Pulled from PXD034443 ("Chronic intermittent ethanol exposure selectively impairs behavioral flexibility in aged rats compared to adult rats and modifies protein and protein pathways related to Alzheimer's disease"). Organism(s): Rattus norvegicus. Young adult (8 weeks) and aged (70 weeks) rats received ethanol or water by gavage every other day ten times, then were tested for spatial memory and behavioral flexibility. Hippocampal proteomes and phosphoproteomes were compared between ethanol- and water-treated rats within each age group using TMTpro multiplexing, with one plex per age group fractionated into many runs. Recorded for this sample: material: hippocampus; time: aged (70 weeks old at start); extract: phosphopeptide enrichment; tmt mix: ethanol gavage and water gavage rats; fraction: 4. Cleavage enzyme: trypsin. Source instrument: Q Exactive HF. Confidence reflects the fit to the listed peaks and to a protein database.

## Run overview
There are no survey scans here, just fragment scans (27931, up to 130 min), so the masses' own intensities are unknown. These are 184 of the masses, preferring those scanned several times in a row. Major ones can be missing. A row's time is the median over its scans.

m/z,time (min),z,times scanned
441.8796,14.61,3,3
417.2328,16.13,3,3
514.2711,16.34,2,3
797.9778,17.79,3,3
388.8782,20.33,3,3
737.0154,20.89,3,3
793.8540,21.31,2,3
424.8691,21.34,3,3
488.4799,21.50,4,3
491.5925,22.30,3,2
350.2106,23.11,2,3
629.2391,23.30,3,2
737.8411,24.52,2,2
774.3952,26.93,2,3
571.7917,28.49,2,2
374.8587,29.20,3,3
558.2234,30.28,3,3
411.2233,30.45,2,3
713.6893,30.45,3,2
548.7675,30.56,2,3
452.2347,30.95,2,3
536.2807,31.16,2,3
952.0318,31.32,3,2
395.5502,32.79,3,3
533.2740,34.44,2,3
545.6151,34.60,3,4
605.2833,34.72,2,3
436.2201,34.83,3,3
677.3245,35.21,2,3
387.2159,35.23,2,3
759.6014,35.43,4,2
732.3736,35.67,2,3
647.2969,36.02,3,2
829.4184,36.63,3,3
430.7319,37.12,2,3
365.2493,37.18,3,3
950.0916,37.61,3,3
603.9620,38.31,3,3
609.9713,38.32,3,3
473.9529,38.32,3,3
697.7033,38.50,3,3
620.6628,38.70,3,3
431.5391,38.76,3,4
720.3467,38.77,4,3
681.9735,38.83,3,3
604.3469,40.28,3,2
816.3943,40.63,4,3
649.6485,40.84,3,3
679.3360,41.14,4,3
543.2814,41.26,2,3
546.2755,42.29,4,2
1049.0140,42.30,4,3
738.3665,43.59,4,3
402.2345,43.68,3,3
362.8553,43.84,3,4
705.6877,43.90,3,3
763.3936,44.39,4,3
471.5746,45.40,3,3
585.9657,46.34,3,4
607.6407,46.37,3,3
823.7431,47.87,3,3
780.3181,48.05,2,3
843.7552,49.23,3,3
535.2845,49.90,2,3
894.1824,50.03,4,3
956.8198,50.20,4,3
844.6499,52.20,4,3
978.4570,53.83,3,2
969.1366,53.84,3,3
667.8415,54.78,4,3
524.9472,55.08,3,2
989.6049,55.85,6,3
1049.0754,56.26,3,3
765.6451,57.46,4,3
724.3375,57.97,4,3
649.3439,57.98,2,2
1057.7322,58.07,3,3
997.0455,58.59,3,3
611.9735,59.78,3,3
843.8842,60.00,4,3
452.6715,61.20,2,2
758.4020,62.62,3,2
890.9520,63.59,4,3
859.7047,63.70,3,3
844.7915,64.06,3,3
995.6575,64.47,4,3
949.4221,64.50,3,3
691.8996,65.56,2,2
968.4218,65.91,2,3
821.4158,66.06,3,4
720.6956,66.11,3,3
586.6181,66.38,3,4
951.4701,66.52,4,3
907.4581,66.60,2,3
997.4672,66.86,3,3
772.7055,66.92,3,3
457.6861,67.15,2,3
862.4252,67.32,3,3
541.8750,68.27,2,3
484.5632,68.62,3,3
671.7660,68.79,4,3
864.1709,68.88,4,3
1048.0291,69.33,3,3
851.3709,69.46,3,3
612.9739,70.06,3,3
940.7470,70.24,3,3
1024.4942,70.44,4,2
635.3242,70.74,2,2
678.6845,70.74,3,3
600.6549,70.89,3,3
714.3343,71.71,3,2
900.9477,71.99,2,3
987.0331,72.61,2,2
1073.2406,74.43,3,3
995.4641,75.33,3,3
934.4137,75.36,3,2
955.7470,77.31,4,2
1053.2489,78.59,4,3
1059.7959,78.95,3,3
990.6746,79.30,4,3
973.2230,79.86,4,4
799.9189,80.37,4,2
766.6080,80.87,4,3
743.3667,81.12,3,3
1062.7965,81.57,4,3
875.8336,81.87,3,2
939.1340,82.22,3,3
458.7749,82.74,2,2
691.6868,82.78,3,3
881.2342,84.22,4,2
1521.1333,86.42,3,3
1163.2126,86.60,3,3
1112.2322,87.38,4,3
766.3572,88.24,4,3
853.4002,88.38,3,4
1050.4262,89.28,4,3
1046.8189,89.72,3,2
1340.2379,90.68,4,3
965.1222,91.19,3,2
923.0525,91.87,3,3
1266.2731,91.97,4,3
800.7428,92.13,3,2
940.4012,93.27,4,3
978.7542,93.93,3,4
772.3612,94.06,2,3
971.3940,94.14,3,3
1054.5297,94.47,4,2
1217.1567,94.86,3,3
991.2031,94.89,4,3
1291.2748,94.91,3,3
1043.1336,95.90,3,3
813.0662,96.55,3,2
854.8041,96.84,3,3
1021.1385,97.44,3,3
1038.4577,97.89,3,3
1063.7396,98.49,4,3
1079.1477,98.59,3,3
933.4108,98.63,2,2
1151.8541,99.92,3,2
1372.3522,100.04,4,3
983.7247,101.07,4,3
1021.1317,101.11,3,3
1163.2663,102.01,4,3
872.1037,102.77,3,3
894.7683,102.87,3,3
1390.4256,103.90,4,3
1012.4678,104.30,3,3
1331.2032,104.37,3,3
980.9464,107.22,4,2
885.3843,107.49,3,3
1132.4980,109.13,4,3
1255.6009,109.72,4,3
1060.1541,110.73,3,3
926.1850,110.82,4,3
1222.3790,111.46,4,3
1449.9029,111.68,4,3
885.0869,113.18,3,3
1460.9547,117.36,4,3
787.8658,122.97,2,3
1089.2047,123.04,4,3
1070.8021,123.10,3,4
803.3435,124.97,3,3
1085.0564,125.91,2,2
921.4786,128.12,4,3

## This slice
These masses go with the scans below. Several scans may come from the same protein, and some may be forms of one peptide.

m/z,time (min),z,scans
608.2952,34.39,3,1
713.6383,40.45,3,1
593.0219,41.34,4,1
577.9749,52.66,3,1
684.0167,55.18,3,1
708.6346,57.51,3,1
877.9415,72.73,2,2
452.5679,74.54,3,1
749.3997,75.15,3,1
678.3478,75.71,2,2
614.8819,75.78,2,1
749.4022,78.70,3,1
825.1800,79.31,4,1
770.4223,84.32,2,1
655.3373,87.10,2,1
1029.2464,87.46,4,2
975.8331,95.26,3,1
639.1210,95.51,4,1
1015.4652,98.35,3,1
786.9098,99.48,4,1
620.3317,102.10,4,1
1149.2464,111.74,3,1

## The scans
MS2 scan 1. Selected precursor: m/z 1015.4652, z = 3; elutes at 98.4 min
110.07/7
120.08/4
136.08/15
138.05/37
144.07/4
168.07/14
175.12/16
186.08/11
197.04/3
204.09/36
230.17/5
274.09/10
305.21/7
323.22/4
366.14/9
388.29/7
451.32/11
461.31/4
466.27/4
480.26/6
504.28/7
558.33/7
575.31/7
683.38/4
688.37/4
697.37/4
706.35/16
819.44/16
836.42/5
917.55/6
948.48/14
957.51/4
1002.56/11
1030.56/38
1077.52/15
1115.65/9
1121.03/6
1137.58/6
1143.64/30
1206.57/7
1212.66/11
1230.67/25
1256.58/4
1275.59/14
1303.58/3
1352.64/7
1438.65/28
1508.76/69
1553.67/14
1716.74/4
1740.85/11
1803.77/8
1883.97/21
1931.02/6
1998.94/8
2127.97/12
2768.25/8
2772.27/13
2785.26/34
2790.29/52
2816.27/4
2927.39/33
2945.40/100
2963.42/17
Best hit: (tmtpro)-RPEGQSAISYDYS(ph)EEELMASIER
Est. probability: 99%
Other candidates: none
From: RCG62287 (Cys1, A6HAY0)
Peak assignments: 136.08 is Imm-Y, 175.12 is y1, 305.21 is whole tag, 461.31 is b1, 480.26 is b6^2, 504.28 is y4, 575.31 is y5, 688.37 is b10-H2O^2, 697.37 is b10^2, 706.35 is y6, 819.44 is y7, 836.42 is b12^2, 948.48 is y8, 1002.56 is a7, 1030.56 is b7, 1077.52 is y9, 1115.65 is a8, 1121.03 is b17-H3PO4^2, 1143.64 is b8, 1206.57 is y10, 1212.66 is b9-H2O, 1230.67 is b9, 1275.59 is y11-H3PO4, 1438.65 is y12-H3PO4, 1508.76 is b11, 1553.67 is y13-H3PO4, 1716.74 is y14-H3PO4, 1740.85 is b13-H3PO4, 1803.77 is y15-H3PO4, 1998.94 is b15-H3PO4, 2127.97 is b16-H3PO4

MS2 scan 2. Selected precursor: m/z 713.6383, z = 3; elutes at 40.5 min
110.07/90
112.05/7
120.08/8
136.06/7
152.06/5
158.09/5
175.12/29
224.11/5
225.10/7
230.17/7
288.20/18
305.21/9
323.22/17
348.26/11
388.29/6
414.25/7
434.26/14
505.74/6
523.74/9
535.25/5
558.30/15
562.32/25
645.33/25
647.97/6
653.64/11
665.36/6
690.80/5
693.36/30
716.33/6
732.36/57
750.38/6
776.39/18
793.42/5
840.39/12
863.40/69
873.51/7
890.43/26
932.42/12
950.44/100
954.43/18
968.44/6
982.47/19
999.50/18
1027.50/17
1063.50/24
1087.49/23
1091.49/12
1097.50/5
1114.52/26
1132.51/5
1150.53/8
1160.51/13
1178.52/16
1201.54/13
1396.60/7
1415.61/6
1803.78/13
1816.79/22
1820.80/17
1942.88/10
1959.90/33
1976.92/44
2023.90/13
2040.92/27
Best hit: (tmtpro)-EQMM(ox)NHSMSSGSGS(ph)LR
Est. probability: 85%
Other candidates: (tmtpro)-EQMM(ox)NHSMSSGS(ph)GSLR [10%]
Too few site-determining ions to place the modification firmly.
From: Disks large homolog 2 (Dlg2, Q63622)
Peak assignments (first sequence): 110.07 is Imm-H, 158.09 is y1-NH3, 175.12 is y1, 225.10 is int(HS), 288.20 is y2, 305.21 is whole tag, 414.25 is y4-H3PO4, 434.26 is b1, 558.30 is y6-H3PO4, 562.32 is b2, 645.33 is y7-H3PO4, 665.36 is a3, 693.36 is b3, 732.36 is y8-H3PO4, 776.39 is b4-CH4SO, 840.39 is b4, 863.40 is y9-H3PO4, 890.43 is b5-CH4SO, 950.44 is y10-H3PO4, 954.43 is b5, 1027.50 is b6-CH4SO, 1063.50 is a6, 1087.49 is y11-H3PO4, 1091.49 is b6, 1114.52 is b7-CH4SO, 1150.53 is a7, 1160.51 is b7-H2O, 1178.52 is b7, 1201.54 is y12-H3PO4, 1396.60 is b9

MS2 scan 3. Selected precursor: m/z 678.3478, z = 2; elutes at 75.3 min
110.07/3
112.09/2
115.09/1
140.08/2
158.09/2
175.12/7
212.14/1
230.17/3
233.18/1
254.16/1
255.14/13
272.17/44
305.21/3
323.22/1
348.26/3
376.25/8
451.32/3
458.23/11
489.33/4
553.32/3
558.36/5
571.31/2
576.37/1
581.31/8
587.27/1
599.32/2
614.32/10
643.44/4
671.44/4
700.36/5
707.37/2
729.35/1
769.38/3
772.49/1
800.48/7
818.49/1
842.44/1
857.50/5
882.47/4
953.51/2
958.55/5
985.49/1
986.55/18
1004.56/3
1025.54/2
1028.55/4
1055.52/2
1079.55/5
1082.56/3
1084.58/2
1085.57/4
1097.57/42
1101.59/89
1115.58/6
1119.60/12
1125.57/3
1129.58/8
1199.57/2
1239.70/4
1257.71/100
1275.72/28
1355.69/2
Best hit: (tmtpro)-AIS(ph)LEGEPR
Est. probability: 99%
Other candidates: none
From: Disks large homolog 2 (Dlg2, Q63622)
Peak assignments: 112.09 is Imm-R-NH3, 158.09 is y1-NH3, 175.12 is y1, 254.16 is y2-H2O, 255.14 is y2-NH3, 272.17 is y2, 305.21 is whole tag, 348.26 is a1, 376.25 is b1, 458.23 is y4, 489.33 is b2, 558.36 is b3-H3PO4, 587.27 is y5, 671.44 is b4-H3PO4, 700.36 is y6, 769.38 is y7-H3PO4, 800.48 is b5-H3PO4, 857.50 is b6-H3PO4, 882.47 is y8-H3PO4, 986.55 is b7-H3PO4, 1355.69 is parent

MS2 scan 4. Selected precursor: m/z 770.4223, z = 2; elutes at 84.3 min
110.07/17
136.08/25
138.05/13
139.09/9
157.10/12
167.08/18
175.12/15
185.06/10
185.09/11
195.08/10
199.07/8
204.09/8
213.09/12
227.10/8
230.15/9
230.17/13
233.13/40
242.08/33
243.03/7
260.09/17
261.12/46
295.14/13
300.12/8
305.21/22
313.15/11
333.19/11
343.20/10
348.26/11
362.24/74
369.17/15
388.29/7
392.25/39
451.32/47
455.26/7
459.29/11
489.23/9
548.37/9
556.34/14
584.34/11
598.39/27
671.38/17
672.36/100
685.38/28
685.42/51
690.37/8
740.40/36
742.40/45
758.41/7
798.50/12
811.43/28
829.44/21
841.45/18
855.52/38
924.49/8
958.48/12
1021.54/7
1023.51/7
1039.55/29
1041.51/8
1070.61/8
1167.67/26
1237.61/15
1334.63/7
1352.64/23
Best hit: DSGLPSQGLSFK(tmtpro)
Est. probability: 99%
Other candidates: none
From: Disks large homolog 2 (Dlg2, Q63622)
Peak assignments: 185.06 is b2-H2O, 242.08 is b3-H2O, 260.09 is b3, 295.14 is int(PSQ-H2O), 305.21 is whole tag, 313.15 is int(PSQ), 451.32 is y1, 584.34 is y8^2, 598.39 is y2, 685.42 is y3, 798.50 is y4, 855.52 is y5, 1070.61 is y7, 1167.67 is y8

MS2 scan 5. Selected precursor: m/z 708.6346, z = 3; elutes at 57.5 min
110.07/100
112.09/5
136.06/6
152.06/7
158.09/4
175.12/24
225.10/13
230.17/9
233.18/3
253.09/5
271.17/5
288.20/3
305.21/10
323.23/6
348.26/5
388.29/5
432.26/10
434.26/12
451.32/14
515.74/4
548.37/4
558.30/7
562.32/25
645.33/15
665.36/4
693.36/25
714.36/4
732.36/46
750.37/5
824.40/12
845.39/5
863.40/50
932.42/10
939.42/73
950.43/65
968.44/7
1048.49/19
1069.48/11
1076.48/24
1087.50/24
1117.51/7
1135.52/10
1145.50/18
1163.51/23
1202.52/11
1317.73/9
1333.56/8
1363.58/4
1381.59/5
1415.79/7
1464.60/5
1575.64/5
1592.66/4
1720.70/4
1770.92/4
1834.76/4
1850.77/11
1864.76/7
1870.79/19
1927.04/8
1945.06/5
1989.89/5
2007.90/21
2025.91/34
Against scan 2, this peptide measures about 15.01 Da lighter. Recurring here: scan 2's b1, b2, b3, y1 and y2. Moved by the same mass: scan 2's b5 to 939.42, b6 to 1076.48.
Best hit: (tmtpro)-EQMMN(deam)HS(ph)MSSGSGSLR
Est. probability: 90%
Other candidates: none
From: Disks large homolog 2 (Dlg2, Q63622)
Peak assignments: 110.07 is Imm-H, 112.09 is Imm-R-NH3, 158.09 is y1-NH3, 175.12 is y1, 225.10 is int(N(deam)H-CO), 253.09 is int(N(deam)H), 271.17 is y2-NH3, 288.20 is y2, 305.21 is whole tag, 432.26 is y4, 434.26 is b1, 558.30 is y6-H2O, 562.32 is b2, 645.33 is y7-H2O, 665.36 is a3, 693.36 is b3, 732.36 is y8-H2O, 750.37 is y8, 824.40 is b4, 863.40 is y9-H2O, 939.42 is b5, 950.43 is y10-H3PO4, 1048.49 is a6, 1076.48 is b6, 1087.50 is y11-H3PO4, 1145.50 is b7-H3PO4, 1202.52 is y12-H3PO4, 1333.56 is y13-H3PO4, 1363.58 is b9-H3PO4, 1464.60 is y14-H3PO4, 1592.66 is y15-H3PO4

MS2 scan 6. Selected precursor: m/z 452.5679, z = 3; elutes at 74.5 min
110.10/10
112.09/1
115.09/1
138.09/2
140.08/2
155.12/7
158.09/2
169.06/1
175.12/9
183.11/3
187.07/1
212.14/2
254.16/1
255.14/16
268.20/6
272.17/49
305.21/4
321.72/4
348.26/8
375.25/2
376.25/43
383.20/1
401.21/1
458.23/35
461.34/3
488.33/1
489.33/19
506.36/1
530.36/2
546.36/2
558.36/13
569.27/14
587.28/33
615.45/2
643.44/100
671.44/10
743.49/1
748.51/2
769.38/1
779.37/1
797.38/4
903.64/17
The same neutral mass as scan 3, in a different charge state. Shared peaks include that scan's b1, b2, y1, y2, y4 and y5.
Best hit: (tmtpro)-AIS(ph)LEGEPR
Est. probability: 99%
Other candidates: none
From: Disks large homolog 2 (Dlg2, Q63622)
Peak assignments: 112.09 is Imm-R-NH3, 158.09 is y1-NH3, 169.06 is int(EG-H2O), 175.12 is y1, 187.07 is int(EG), 254.16 is y2-H2O, 255.14 is y2-NH3, 272.17 is y2, 305.21 is whole tag, 348.26 is a1, 376.25 is b1, 383.20 is y3-H2O, 401.21 is y3, 458.23 is y4, 461.34 is a2, 489.33 is b2, 558.36 is b3-H3PO4, 569.27 is y5-H2O, 587.28 is y5, 671.44 is b4-H3PO4, 769.38 is y7-H3PO4

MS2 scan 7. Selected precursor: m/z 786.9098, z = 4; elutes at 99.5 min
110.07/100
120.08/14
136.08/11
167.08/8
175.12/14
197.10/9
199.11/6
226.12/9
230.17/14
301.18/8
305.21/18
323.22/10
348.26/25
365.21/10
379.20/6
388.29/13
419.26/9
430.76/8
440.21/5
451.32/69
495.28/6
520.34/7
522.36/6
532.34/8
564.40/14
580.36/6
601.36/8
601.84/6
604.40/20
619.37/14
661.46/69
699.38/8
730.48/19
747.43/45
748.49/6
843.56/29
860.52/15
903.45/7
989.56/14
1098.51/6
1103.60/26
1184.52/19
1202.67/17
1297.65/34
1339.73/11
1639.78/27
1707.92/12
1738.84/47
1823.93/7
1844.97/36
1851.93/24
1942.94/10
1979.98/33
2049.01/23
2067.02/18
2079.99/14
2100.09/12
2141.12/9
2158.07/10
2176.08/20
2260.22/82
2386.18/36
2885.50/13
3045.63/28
Best hit: (tmtpro)-NLSQIENVHGY(ph)VLQSHIS(ph)PLK(tmtpro)
Est. probability: 95%
Other candidates: none
From: Disks large homolog 2 (Dlg2, Q63622)
Peak assignments: 110.07 is Imm-H, 136.08 is Imm-Y, 305.21 is whole tag, 419.26 is b1, 451.32 is y1, 532.34 is b2, 564.40 is y2, 601.36 is b3-H2O, 619.37 is b3, 661.46 is y3, 730.48 is y4-H3PO4, 747.43 is b4, 843.56 is y5-H3PO4, 860.52 is b5, 903.45 is y12^2, 989.56 is b6, 1103.60 is b7, 1202.67 is b8, 1339.73 is b9, 1639.78 is b11, 1707.92 is y12-H3PO4, 1738.84 is b12, 1823.93 is a13, 1844.97 is y13-H3PO4, 1851.93 is b13, 1942.94 is y13, 1979.98 is b14, 2049.01 is b15-H2O, 2067.02 is b15, 2386.18 is b18-H3PO4

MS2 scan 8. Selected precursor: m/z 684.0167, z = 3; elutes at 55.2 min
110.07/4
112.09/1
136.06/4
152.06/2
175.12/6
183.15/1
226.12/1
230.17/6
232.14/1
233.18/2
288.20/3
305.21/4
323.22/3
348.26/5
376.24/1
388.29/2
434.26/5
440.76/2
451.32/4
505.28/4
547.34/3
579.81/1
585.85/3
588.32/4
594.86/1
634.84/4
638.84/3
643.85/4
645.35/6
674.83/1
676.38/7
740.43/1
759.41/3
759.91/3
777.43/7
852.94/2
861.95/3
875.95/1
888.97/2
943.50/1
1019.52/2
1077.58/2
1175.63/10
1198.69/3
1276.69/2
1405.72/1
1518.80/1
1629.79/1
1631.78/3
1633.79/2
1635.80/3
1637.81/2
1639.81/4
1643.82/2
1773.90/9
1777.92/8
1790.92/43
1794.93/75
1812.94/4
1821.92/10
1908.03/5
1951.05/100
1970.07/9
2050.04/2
Best hit: (tmtpro)-ELETPS(ph)EEK(tmtpro)SGR
Est. probability: 99%
Other candidates: none
From: a variant or close relative of Brevican core protein (Bcan, P55068)
Peak assignments: 112.09 is Imm-R-NH3, 175.12 is y1, 232.14 is y2, 305.21 is whole tag, 376.24 is y4^2, 434.26 is b1, 440.76 is y5^2, 505.28 is y6^2, 547.34 is b2, 588.32 is y8-H3PO4^2, 638.84 is y9-H3PO4^2, 676.38 is b3, 759.41 is b4-H2O, 759.91 is y11-H3PO4^2, 777.43 is b4, 943.50 is b6-H3PO4, 1175.63 is y8-H3PO4, 1276.69 is y9-H3PO4, 1405.72 is y10-H3PO4, 1518.80 is y11-H3PO4, 2050.04 is parent

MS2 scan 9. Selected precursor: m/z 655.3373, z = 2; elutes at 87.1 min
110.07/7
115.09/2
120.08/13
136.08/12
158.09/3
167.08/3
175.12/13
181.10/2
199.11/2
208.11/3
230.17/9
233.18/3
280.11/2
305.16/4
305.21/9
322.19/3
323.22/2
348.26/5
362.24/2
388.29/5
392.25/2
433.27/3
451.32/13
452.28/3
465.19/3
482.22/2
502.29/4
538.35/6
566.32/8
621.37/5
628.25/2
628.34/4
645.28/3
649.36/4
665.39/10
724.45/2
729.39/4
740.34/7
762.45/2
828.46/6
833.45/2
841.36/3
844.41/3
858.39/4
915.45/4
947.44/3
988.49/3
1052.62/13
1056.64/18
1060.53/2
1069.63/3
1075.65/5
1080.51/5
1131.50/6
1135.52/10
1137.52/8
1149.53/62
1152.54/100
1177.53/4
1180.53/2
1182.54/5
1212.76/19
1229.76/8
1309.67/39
Best hit: (tmtpro)-FNVYC(cam)FR
Est. probability: 99%
Other candidates: none
From: Brevican core protein (Bcan, P55068)
Peak assignments: 120.08 is Imm-F, 136.08 is Imm-Y, 158.09 is y1-NH3, 175.12 is y1, 305.16 is y2-NH3, 305.21 is whole tag, 322.19 is y2, 452.28 is b1, 465.19 is y3-NH3, 482.22 is y3, 566.32 is b2, 628.25 is y4-NH3, 645.28 is y4, 665.39 is b3, 828.46 is b4, 841.36 is y6-NH3, 858.39 is y6, 988.49 is b5, 1309.67 is parent

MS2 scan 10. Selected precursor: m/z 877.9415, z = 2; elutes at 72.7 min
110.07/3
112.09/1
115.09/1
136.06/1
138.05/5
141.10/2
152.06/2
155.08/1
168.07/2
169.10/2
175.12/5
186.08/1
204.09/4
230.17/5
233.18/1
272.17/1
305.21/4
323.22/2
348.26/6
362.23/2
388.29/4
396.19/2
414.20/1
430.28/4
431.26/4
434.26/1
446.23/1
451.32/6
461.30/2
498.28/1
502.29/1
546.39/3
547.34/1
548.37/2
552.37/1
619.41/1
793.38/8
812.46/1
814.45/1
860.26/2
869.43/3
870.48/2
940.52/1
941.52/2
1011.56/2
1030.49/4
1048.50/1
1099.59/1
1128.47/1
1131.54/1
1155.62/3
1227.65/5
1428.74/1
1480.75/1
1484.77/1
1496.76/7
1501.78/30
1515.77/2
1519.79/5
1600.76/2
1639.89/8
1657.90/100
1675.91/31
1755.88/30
Best hit: (tmtpro)-GS(ph)AGSAAGGPVEAAIR
Est. probability: 90%
Other candidates: none
From: BolA-like protein 1 (Bola1, A0A8I6AAH7)
Peak assignments: 112.09 is Imm-R-NH3, 175.12 is y1, 305.21 is whole tag, 362.23 is b1, 430.28 is y4, 431.26 is b2-H3PO4, 502.29 is b3-H3PO4, 812.46 is y8, 869.43 is parent-NH3^2, 940.52 is y10, 1011.56 is y11, 1155.62 is y13

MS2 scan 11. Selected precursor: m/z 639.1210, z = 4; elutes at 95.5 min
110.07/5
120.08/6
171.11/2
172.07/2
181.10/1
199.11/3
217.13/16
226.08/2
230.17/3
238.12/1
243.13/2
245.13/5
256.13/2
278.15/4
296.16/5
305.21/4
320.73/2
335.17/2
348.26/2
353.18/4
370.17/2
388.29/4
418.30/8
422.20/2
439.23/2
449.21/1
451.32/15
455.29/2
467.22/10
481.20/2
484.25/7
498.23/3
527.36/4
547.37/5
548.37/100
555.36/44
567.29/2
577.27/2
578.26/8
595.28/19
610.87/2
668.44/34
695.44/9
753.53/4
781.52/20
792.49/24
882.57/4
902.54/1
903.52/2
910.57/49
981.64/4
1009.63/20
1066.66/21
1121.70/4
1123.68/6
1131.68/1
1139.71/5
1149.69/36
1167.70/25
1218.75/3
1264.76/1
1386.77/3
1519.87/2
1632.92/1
Best hit: (tmtpro)-LHIIEVGTPPTGNQPFPK(tmtpro)
Est. probability: 99%
Other candidates: none
From: Clathrin heavy chain 1 (Cltc, P11442)
Peak assignments: 110.07 is Imm-H, 120.08 is Imm-F, 171.11 is int(TP-CO), 172.07 is int(GN), 181.10 is int(TP-H2O), 199.11 is int(TP), 217.13 is int(PF-CO), 238.12 is int(GTP-H2O), 243.13 is int(IE), 245.13 is int(PF), 256.13 is int(GTP), 278.15 is int(TPP-H2O), 296.16 is int(TPP), 305.21 is whole tag, 353.18 is int(GTPP), 370.17 is int(PTGN), 418.30 is b1, 451.32 is y1, 455.29 is int(IIEV), 467.22 is int(PPTGN), 498.23 is int(PTGNQ), 527.36 is a2, 548.37 is y2, 555.36 is b2, 595.28 is int(PPTGNQ), 668.44 is b3, 695.44 is y3, 753.53 is a4, 781.52 is b4, 792.49 is y4, 882.57 is a5, 903.52 is y5-NH3, 910.57 is b5, 981.64 is a6, 1009.63 is b6, 1066.66 is b7, 1139.71 is a8, 1149.69 is b8-H2O, 1167.70 is b8, 1264.76 is b9, 1386.77 is y10, 1519.87 is b12

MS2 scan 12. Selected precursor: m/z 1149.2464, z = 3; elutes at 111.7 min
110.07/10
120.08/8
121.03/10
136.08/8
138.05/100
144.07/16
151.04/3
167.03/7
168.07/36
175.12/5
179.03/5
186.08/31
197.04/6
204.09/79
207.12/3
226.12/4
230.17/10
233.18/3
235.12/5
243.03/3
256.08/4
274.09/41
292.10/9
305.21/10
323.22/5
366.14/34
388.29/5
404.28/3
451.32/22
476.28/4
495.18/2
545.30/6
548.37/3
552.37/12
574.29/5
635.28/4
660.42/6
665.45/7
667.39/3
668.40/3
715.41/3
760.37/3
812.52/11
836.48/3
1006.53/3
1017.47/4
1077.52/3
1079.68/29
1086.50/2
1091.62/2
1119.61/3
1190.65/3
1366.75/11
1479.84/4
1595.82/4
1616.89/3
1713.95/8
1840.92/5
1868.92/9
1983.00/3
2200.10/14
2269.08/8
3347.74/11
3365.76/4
Best hit: (tmtpro)-GNS(ph)GLGFSIAGGTDNPHIGDDPGIFITK(tmtpro)
Est. probability: 98%
Other candidates: none
From: Disks large homolog 2 (Dlg2, Q63622)
Peak assignments: 110.07 is Imm-H, 120.08 is Imm-F, 305.21 is whole tag, 451.32 is y1, 476.28 is b2, 545.30 is b3-H3PO4, 552.37 is y2, 635.28 is int(PHIGDD), 665.45 is y3, 715.41 is b5-H3PO4, 812.52 is y4, 1006.53 is b8-H3PO4, 1017.47 is b7, 1077.52 is b20-H3PO4^2, 1079.68 is y7, 1086.50 is b8-H2O, 1119.61 is b9-H3PO4, 1190.65 is b10-H3PO4, 1366.75 is y10, 1479.84 is y11, 1616.89 is y12, 1713.95 is y13, 1868.92 is b17-H3PO4, 2269.08 is b21-H3PO4

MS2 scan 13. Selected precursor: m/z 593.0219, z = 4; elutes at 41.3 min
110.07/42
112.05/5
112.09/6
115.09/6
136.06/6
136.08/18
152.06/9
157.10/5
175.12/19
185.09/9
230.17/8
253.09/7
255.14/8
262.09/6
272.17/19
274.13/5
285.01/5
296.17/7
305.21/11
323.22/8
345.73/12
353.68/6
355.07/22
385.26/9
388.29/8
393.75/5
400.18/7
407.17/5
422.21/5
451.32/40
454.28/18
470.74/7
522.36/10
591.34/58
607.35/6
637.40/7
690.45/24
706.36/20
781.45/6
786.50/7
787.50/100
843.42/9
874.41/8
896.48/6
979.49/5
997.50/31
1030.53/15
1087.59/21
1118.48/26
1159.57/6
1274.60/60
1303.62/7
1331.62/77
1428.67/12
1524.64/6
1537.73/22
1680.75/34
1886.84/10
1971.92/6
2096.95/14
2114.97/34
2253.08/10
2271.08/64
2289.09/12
Best hit: (tmtpro)-YRYQDEDGPHDHS(ph)LPR
Est. probability: 99%
Other candidates: none
From: Disks large homolog 2 (Dlg2, Q63622)
Peak assignments: 110.07 is Imm-H, 112.09 is Imm-R-NH3, 136.08 is Imm-Y, 175.12 is y1, 253.09 is int(HD), 255.14 is y2-NH3, 272.17 is y2, 296.17 is y5-H3PO4^2, 305.21 is whole tag, 353.68 is y6-H3PO4^2, 385.26 is y3, 407.17 is int(DGPH), 422.21 is y7-H3PO4^2, 454.28 is y4-H3PO4, 470.74 is y8-H3PO4^2, 591.34 is y5-H3PO4, 607.35 is b2-NH3, 706.36 is y6-H3PO4, 843.42 is y7-H3PO4, 997.50 is y9-H3PO4, 1030.53 is b5, 1159.57 is b6, 1274.60 is b7, 1303.62 is a8, 1331.62 is b8, 1428.67 is b9, 1680.75 is b11, 1886.84 is b13-H3PO4

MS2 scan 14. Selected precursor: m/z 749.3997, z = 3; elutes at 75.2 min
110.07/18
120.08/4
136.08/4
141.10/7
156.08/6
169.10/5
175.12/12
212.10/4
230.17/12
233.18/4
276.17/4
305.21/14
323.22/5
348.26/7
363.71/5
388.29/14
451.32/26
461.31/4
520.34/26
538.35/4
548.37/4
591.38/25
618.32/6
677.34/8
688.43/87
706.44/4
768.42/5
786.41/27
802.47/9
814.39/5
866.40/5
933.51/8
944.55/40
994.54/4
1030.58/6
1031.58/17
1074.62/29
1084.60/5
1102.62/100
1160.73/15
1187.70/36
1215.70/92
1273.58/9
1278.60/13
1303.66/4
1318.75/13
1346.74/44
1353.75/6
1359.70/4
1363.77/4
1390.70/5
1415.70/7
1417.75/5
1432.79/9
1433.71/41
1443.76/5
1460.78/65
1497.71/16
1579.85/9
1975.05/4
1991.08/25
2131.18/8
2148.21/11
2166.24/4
Best hit: (tmtpro)-RPISADSAIMNPAS(ph)K(tmtpro)
Est. probability: 99%
Other candidates: none
From: Clathrin heavy chain 1 (Cltc, P11442)
Peak assignments: 141.10 is int(PA-CO), 169.10 is int(PA), 212.10 is int(NP), 305.21 is whole tag, 451.32 is y1, 461.31 is b1, 520.34 is y2-H3PO4, 591.38 is y3-H3PO4, 618.32 is y2, 688.43 is y4-H3PO4, 786.41 is y4, 802.47 is y5-H3PO4, 933.51 is y6-H3PO4, 944.55 is b6, 1031.58 is b7, 1074.62 is a8, 1084.60 is b8-H2O, 1102.62 is b8, 1187.70 is a9, 1215.70 is b9, 1318.75 is a10, 1346.74 is b10, 1432.79 is a11, 1443.76 is b11-NH3, 1460.78 is b11

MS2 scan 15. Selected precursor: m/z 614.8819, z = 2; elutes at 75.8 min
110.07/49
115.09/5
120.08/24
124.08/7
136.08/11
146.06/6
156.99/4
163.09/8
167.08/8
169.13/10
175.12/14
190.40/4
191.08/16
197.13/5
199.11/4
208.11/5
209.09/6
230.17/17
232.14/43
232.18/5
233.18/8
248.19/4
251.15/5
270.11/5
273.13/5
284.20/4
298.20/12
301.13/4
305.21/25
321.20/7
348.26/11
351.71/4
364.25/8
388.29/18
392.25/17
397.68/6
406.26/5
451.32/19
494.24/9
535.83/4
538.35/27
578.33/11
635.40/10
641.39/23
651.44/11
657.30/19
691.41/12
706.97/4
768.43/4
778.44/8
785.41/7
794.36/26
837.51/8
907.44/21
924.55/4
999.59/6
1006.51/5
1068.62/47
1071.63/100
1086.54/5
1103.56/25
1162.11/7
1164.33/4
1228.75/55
Best hit: unassigned

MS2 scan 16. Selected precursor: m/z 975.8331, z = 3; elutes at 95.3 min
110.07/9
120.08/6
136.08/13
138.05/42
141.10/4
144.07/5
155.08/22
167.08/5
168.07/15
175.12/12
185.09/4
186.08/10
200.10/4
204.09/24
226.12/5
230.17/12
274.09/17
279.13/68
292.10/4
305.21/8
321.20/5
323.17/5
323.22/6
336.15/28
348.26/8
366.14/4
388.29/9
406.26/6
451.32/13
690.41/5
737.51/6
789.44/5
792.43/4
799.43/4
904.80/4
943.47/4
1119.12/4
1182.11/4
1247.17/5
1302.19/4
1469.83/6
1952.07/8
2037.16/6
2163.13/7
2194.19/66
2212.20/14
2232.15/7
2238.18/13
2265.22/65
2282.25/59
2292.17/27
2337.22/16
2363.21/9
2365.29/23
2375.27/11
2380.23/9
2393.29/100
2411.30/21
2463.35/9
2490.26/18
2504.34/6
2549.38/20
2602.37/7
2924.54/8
Best hit: (tmtpro)-K(tmtpro)FS(ph)LQERPAGSC(cam)LEAQVGPY
Est. probability: 75%
Other candidates: (tmtpro)-K(tmtpro)FSLQERPAGS(ph)C(cam)LEAQVGPY [10%]; anything else [15%]
Too few site-determining ions to place the modification firmly.
From: Calcium/calmodulin-dependent protein kinase kinase 1 (Camkk1, P97756)
Peak assignments (first sequence): 120.08 is Imm-F, 136.08 is Imm-Y, 155.08 is int(GP), 200.10 is int(AQ), 226.12 is int(PAG), 279.13 is y2, 305.21 is whole tag, 336.15 is y3, 737.51 is b1, 789.44 is b7^2, 1182.11 is b15^2, 1952.07 is b12-H3PO4, 2163.13 is b13, 2194.19 is b14-H3PO4, 2265.22 is b15-H3PO4, 2292.17 is b14, 2363.21 is b15, 2393.29 is b16-H3PO4, 2549.38 is b18-H3PO4

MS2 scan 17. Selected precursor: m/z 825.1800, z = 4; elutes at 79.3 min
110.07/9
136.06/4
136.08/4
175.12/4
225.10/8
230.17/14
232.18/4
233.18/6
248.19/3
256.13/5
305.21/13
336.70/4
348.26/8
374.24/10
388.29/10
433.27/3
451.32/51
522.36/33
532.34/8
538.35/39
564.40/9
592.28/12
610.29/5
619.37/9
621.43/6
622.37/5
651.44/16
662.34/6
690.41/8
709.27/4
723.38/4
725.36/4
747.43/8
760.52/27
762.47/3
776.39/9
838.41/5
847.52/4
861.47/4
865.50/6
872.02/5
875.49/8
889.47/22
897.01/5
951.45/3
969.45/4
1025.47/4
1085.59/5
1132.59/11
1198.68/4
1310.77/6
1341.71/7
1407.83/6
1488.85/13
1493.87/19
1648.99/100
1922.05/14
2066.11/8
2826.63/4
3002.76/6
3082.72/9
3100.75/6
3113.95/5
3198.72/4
Best hit: (tmtpro)-GAVSAGQQELDK(tmtpro)ESGTS(ph)VDEVAK(tmtpro)
Est. probability: 60%
Other candidates: (tmtpro)-GAVSAGQQELDK(tmtpro)ESGT(ph)SVDEVAK(tmtpro) [25%]; (tmtpro)-GAVSAGQQELDK(tmtpro)ES(ph)GTSVDEVAK(tmtpro) [15%]
Too few site-determining ions to place the modification firmly.
From: Methionine aminopeptidase 2 (Metap2, P38062)
Peak assignments (first sequence): 305.21 is whole tag, 433.27 is b2, 451.32 is y1, 522.36 is y2, 532.34 is b3, 619.37 is b4, 621.43 is y3, 690.41 is b5, 747.43 is b6, 865.50 is y5, 875.49 is b7, 897.01 is b12^2, 1132.59 is b9, 1922.05 is b13, 2066.11 is b15

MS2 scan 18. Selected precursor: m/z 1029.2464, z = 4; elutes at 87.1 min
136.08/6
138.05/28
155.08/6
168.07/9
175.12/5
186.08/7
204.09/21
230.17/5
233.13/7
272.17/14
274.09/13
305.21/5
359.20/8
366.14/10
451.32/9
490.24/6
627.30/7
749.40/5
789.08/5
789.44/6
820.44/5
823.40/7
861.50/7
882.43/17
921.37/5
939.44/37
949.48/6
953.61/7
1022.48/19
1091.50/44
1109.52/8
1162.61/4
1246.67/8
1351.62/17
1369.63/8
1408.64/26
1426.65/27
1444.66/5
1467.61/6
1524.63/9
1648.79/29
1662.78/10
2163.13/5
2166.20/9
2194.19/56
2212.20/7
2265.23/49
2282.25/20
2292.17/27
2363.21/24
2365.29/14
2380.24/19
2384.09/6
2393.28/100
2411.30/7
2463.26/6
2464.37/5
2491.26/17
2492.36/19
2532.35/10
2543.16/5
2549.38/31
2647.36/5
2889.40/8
Best hit: (tmtpro)-K(tmtpro)FS(ph)LQERPAGSC(cam)LEAQVGPYST(ph)GPASHMSPR
Est. probability: 90%
Other candidates: (tmtpro)-K(tmtpro)FS(ph)LQERPAGSC(cam)LEAQVGPYS(ph)TGPASHMSPR [5%]
Too few site-determining ions to place the modification firmly.
From: Calcium/calmodulin-dependent protein kinase kinase 1 (Camkk1, P97756)
Peak assignments (first sequence): 136.08 is Imm-Y, 155.08 is int(GP), 175.12 is y1, 272.17 is y2, 305.21 is whole tag, 359.20 is y3, 490.24 is y4, 627.30 is y5, 789.44 is b7^2, 882.43 is y8, 939.44 is y9, 953.61 is b3-H3PO4, 1022.48 is y10-H3PO4, 1109.52 is y11-H3PO4, 1369.63 is y13-H3PO4, 1426.65 is y14-H3PO4, 1467.61 is y13, 1524.63 is y14, 2163.13 is b13, 2194.19 is b14-H3PO4, 2265.23 is b15-H3PO4, 2292.17 is b14, 2363.21 is b15, 2393.28 is b16-H3PO4, 2463.26 is a16, 2491.26 is b16, 2492.36 is b17-H3PO4, 2549.38 is b18-H3PO4, 2647.36 is b18

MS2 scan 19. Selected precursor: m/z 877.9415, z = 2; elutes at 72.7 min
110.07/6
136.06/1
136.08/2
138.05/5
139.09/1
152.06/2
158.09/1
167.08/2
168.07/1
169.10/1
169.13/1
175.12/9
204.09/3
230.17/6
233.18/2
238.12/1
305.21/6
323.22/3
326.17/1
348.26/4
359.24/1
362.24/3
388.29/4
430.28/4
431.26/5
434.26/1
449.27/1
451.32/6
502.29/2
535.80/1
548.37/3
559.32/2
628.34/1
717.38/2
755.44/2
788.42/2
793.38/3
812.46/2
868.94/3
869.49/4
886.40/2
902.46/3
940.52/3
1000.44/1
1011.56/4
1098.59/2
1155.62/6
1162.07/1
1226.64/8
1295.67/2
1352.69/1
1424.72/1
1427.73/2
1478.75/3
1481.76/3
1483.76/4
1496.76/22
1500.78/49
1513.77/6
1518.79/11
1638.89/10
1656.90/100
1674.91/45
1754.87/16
The same precursor as scan 10 and at about the same time. Recurring here: that scan's b1, y1, y4, y8, y10, y11 and y13.
Best hit: (tmtpro)-GS(ph)AGSAAGGPVEAAIR
Est. probability: 98%
Other candidates: none
From: BolA-like protein 1 (Bola1, A0A8I6AAH7)
Peak assignments: 158.09 is y1-NH3, 175.12 is y1, 305.21 is whole tag, 359.24 is y3, 362.24 is b1, 430.28 is y4, 431.26 is b2-H3PO4, 502.29 is b3-H3PO4, 559.32 is y5, 717.38 is b6-H3PO4, 755.44 is y7, 788.42 is b7-H3PO4, 812.46 is y8, 868.94 is parent-H2O^2, 869.49 is y9, 886.40 is b7, 902.46 is b9-H3PO4, 940.52 is y10, 1000.44 is b9, 1011.56 is y11, 1098.59 is y12, 1155.62 is y13, 1226.64 is y14, 1295.67 is y15-H3PO4, 1754.87 is parent

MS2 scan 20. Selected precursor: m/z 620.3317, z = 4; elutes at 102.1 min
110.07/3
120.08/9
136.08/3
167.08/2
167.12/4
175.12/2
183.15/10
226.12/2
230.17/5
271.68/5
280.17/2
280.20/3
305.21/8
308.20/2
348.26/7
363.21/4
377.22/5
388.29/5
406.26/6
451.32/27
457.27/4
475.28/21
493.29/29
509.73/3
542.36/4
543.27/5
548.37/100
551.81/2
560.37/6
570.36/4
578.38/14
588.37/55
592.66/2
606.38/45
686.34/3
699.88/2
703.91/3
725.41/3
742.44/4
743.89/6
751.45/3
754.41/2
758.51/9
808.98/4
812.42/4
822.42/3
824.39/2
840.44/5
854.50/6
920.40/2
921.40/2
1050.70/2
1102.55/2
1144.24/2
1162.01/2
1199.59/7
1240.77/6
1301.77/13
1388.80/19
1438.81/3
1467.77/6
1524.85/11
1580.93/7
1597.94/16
Best hit: (tmtpro)-TSLPPIS(ph)PGRYS(ph)PIPK(tmtpro)
Est. probability: 90%
Other candidates: (tmtpro)-TSLPPIS(ph)PGRY(ph)SPIPK(tmtpro) [10%]
Too few site-determining ions to place the modification firmly.
From: Disks large homolog 2 (Dlg2, Q63622)
Peak assignments (first sequence): 136.08 is Imm-Y, 305.21 is whole tag, 308.20 is int(LPP), 406.26 is b1, 451.32 is y1, 475.28 is b2-H2O, 493.29 is b2, 548.37 is y2, 578.38 is a3, 588.37 is b3-H2O, 606.38 is b3, 699.88 is y9^2, 758.51 is y4, 1467.77 is y10-H3PO4

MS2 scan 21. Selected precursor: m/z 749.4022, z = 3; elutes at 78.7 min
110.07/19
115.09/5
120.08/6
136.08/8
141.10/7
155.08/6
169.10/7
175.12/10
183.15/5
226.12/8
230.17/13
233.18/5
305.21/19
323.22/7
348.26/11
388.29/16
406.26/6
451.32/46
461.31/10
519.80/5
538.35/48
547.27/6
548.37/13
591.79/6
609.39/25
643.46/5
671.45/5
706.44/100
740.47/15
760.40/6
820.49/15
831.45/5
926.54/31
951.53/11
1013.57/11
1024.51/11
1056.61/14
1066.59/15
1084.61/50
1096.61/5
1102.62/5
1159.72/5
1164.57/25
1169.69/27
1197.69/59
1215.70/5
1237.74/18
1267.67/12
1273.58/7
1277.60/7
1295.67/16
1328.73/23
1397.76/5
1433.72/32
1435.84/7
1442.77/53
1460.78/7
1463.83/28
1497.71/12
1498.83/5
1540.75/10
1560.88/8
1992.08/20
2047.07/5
Best hit: (tmtpro)-RPIS(ph)ADSAIMNPASK(tmtpro)
Est. probability: 99%
Other candidates: none
From: Clathrin heavy chain 1 (Cltc, P11442)
Peak assignments: 141.10 is int(PA-CO), 169.10 is int(PA), 305.21 is whole tag, 406.26 is b5-H3PO4^2, 451.32 is y1, 461.31 is b1, 538.35 is y2, 547.27 is b7-H2O^2, 591.79 is b8^2, 609.39 is y3, 643.46 is a3, 671.45 is b3, 706.44 is y4, 740.47 is b4-H3PO4, 820.49 is y5, 926.54 is b6-H3PO4, 951.53 is y6, 1013.57 is b7-H3PO4, 1024.51 is b6, 1084.61 is b8-H3PO4, 1164.57 is b8-H2O, 1197.69 is b9-H3PO4, 1267.67 is a9, 1295.67 is b9, 1328.73 is b10-H3PO4, 1442.77 is b11-H3PO4, 1540.75 is b11

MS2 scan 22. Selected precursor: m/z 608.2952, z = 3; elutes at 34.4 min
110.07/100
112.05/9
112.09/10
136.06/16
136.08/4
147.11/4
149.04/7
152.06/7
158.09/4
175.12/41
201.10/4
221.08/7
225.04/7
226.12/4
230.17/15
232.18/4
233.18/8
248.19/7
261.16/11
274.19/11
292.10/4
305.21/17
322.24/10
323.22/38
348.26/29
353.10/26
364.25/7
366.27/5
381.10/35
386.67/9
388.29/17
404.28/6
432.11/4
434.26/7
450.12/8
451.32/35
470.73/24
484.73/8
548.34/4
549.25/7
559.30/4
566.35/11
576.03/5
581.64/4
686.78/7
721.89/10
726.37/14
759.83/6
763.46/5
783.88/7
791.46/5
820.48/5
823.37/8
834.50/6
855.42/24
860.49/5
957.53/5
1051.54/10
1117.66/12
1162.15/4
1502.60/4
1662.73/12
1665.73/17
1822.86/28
Best hit: (tmtpro)-HY(ph)SPVEC(cam)DK(tmtpro)
Est. probability: 95%
Other candidates: none
From: Disks large homolog 2 (Dlg2, Q63622)
Peak assignments: 110.07 is Imm-H, 136.08 is Imm-Y, 305.21 is whole tag, 386.67 is b3^2, 451.32 is y1, 484.73 is b5^2, 548.34 is y2-H2O, 549.25 is b6^2, 566.35 is y2, 686.78 is b8^2, 726.37 is y3, 855.42 is y4, 1051.54 is y6, 1822.86 is parent

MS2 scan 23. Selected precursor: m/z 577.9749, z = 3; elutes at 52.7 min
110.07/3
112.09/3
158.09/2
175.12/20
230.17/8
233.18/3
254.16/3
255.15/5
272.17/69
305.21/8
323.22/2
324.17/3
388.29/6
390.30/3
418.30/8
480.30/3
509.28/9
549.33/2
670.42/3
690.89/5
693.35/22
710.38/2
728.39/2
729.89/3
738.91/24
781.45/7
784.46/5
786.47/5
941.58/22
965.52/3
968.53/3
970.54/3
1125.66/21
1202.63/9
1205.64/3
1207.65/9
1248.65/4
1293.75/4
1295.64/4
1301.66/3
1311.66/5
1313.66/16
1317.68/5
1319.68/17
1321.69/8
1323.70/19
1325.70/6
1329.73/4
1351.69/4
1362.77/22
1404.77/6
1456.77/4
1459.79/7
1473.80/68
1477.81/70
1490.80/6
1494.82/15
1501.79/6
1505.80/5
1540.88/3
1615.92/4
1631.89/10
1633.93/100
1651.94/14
Best hit: (tmtpro)-LC(cam)DK(tmtpro)PAS(ph)PR
Est. probability: 99%
Other candidates: none
From: Disks large homolog 2 (Dlg2, Q63622)
Peak assignments: 112.09 is Imm-R-NH3, 158.09 is y1-NH3, 175.12 is y1, 254.16 is y2-H2O, 255.15 is y2-NH3, 272.17 is y2, 305.21 is whole tag, 390.30 is a1, 418.30 is b1, 509.28 is y5-H3PO4, 693.35 is b3, 941.58 is y6-H3PO4, 1125.66 is b4, 1293.75 is b6, 1362.77 is b7-H3PO4

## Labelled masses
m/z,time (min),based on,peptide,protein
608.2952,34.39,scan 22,(tmtpro)-HY(ph)SPVEC(cam)DK(tmtpro),Dlg2
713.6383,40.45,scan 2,(tmtpro)-EQMM(ox)NHSMSSGSGS(ph)LR (site uncertain),Dlg2
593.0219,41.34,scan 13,(tmtpro)-YRYQDEDGPHDHS(ph)LPR,Dlg2
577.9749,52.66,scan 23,(tmtpro)-LC(cam)DK(tmtpro)PAS(ph)PR,Dlg2
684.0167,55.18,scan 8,(tmtpro)-ELETPS(ph)EEK(tmtpro)SGR,a variant or close relative of Bcan
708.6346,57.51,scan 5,(tmtpro)-EQMMN(deam)HS(ph)MSSGSGSLR,Dlg2
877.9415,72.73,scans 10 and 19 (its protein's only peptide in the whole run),(tmtpro)-GS(ph)AGSAAGGPVEAAIR,Bola1 (rests on one peptide)
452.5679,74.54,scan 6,(tmtpro)-AIS(ph)LEGEPR,Dlg2
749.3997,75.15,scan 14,(tmtpro)-RPISADSAIMNPAS(ph)K(tmtpro),Cltc
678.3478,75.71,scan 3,(tmtpro)-AIS(ph)LEGEPR,Dlg2
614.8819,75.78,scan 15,unlabelled,-
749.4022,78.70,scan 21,(tmtpro)-RPIS(ph)ADSAIMNPASK(tmtpro),Cltc
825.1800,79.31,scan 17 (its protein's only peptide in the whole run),(tmtpro)-GAVSAGQQELDK(tmtpro)ESGTS(ph)VDEVAK(tmtpro) (site uncertain),Metap2 (rests on one peptide)
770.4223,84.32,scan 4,DSGLPSQGLSFK(tmtpro),Dlg2
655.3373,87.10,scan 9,(tmtpro)-FNVYC(cam)FR,Bcan
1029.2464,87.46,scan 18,(tmtpro)-K(tmtpro)FS(ph)LQERPAGSC(cam)LEAQVGPYST(ph)GPASHMSPR (site uncertain),Camkk1
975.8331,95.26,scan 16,(tmtpro)-K(tmtpro)FS(ph)LQERPAGSC(cam)LEAQVGPY (site uncertain),Camkk1
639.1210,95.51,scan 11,(tmtpro)-LHIIEVGTPPTGNQPFPK(tmtpro),Cltc
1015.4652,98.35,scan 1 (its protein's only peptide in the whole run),(tmtpro)-RPEGQSAISYDYS(ph)EEELMASIER,Cys1 (rests on one peptide)
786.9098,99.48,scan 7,(tmtpro)-NLSQIENVHGY(ph)VLQSHIS(ph)PLK(tmtpro),Dlg2
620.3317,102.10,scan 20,(tmtpro)-TSLPPIS(ph)PGRYS(ph)PIPK(tmtpro) (site uncertain),Dlg2
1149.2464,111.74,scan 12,(tmtpro)-GNS(ph)GLGFSIAGGTDNPHIGDDPGIFITK(tmtpro),Dlg2

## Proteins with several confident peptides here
- Scans 2, 3, 4, 5, 6, 7, 12, 13, 20, 22 and 23: 9 peptides of Disks large homolog 2 (Dlg2, Q63622). These scans cover residues 16-31, 48-68, 104-131, 317-332, 354-371, 412-420, 517-532 and 552-563 of its 852 residues.
- Scans 8 and 9: 2 peptides of Brevican core protein (Bcan, P55068) or of its close relatives.
- Scans 11, 14 and 21: 2 peptides of Clathrin heavy chain 1 (Cltc, P11442). These scans cover residues 64-78 and 228-245 of its 1675 residues.
- Scans 16 and 18: 2 peptides of Calcium/calmodulin-dependent protein kinase kinase 1 (Camkk1, P97756). These scans cover residues 72-102 of its 505 residues.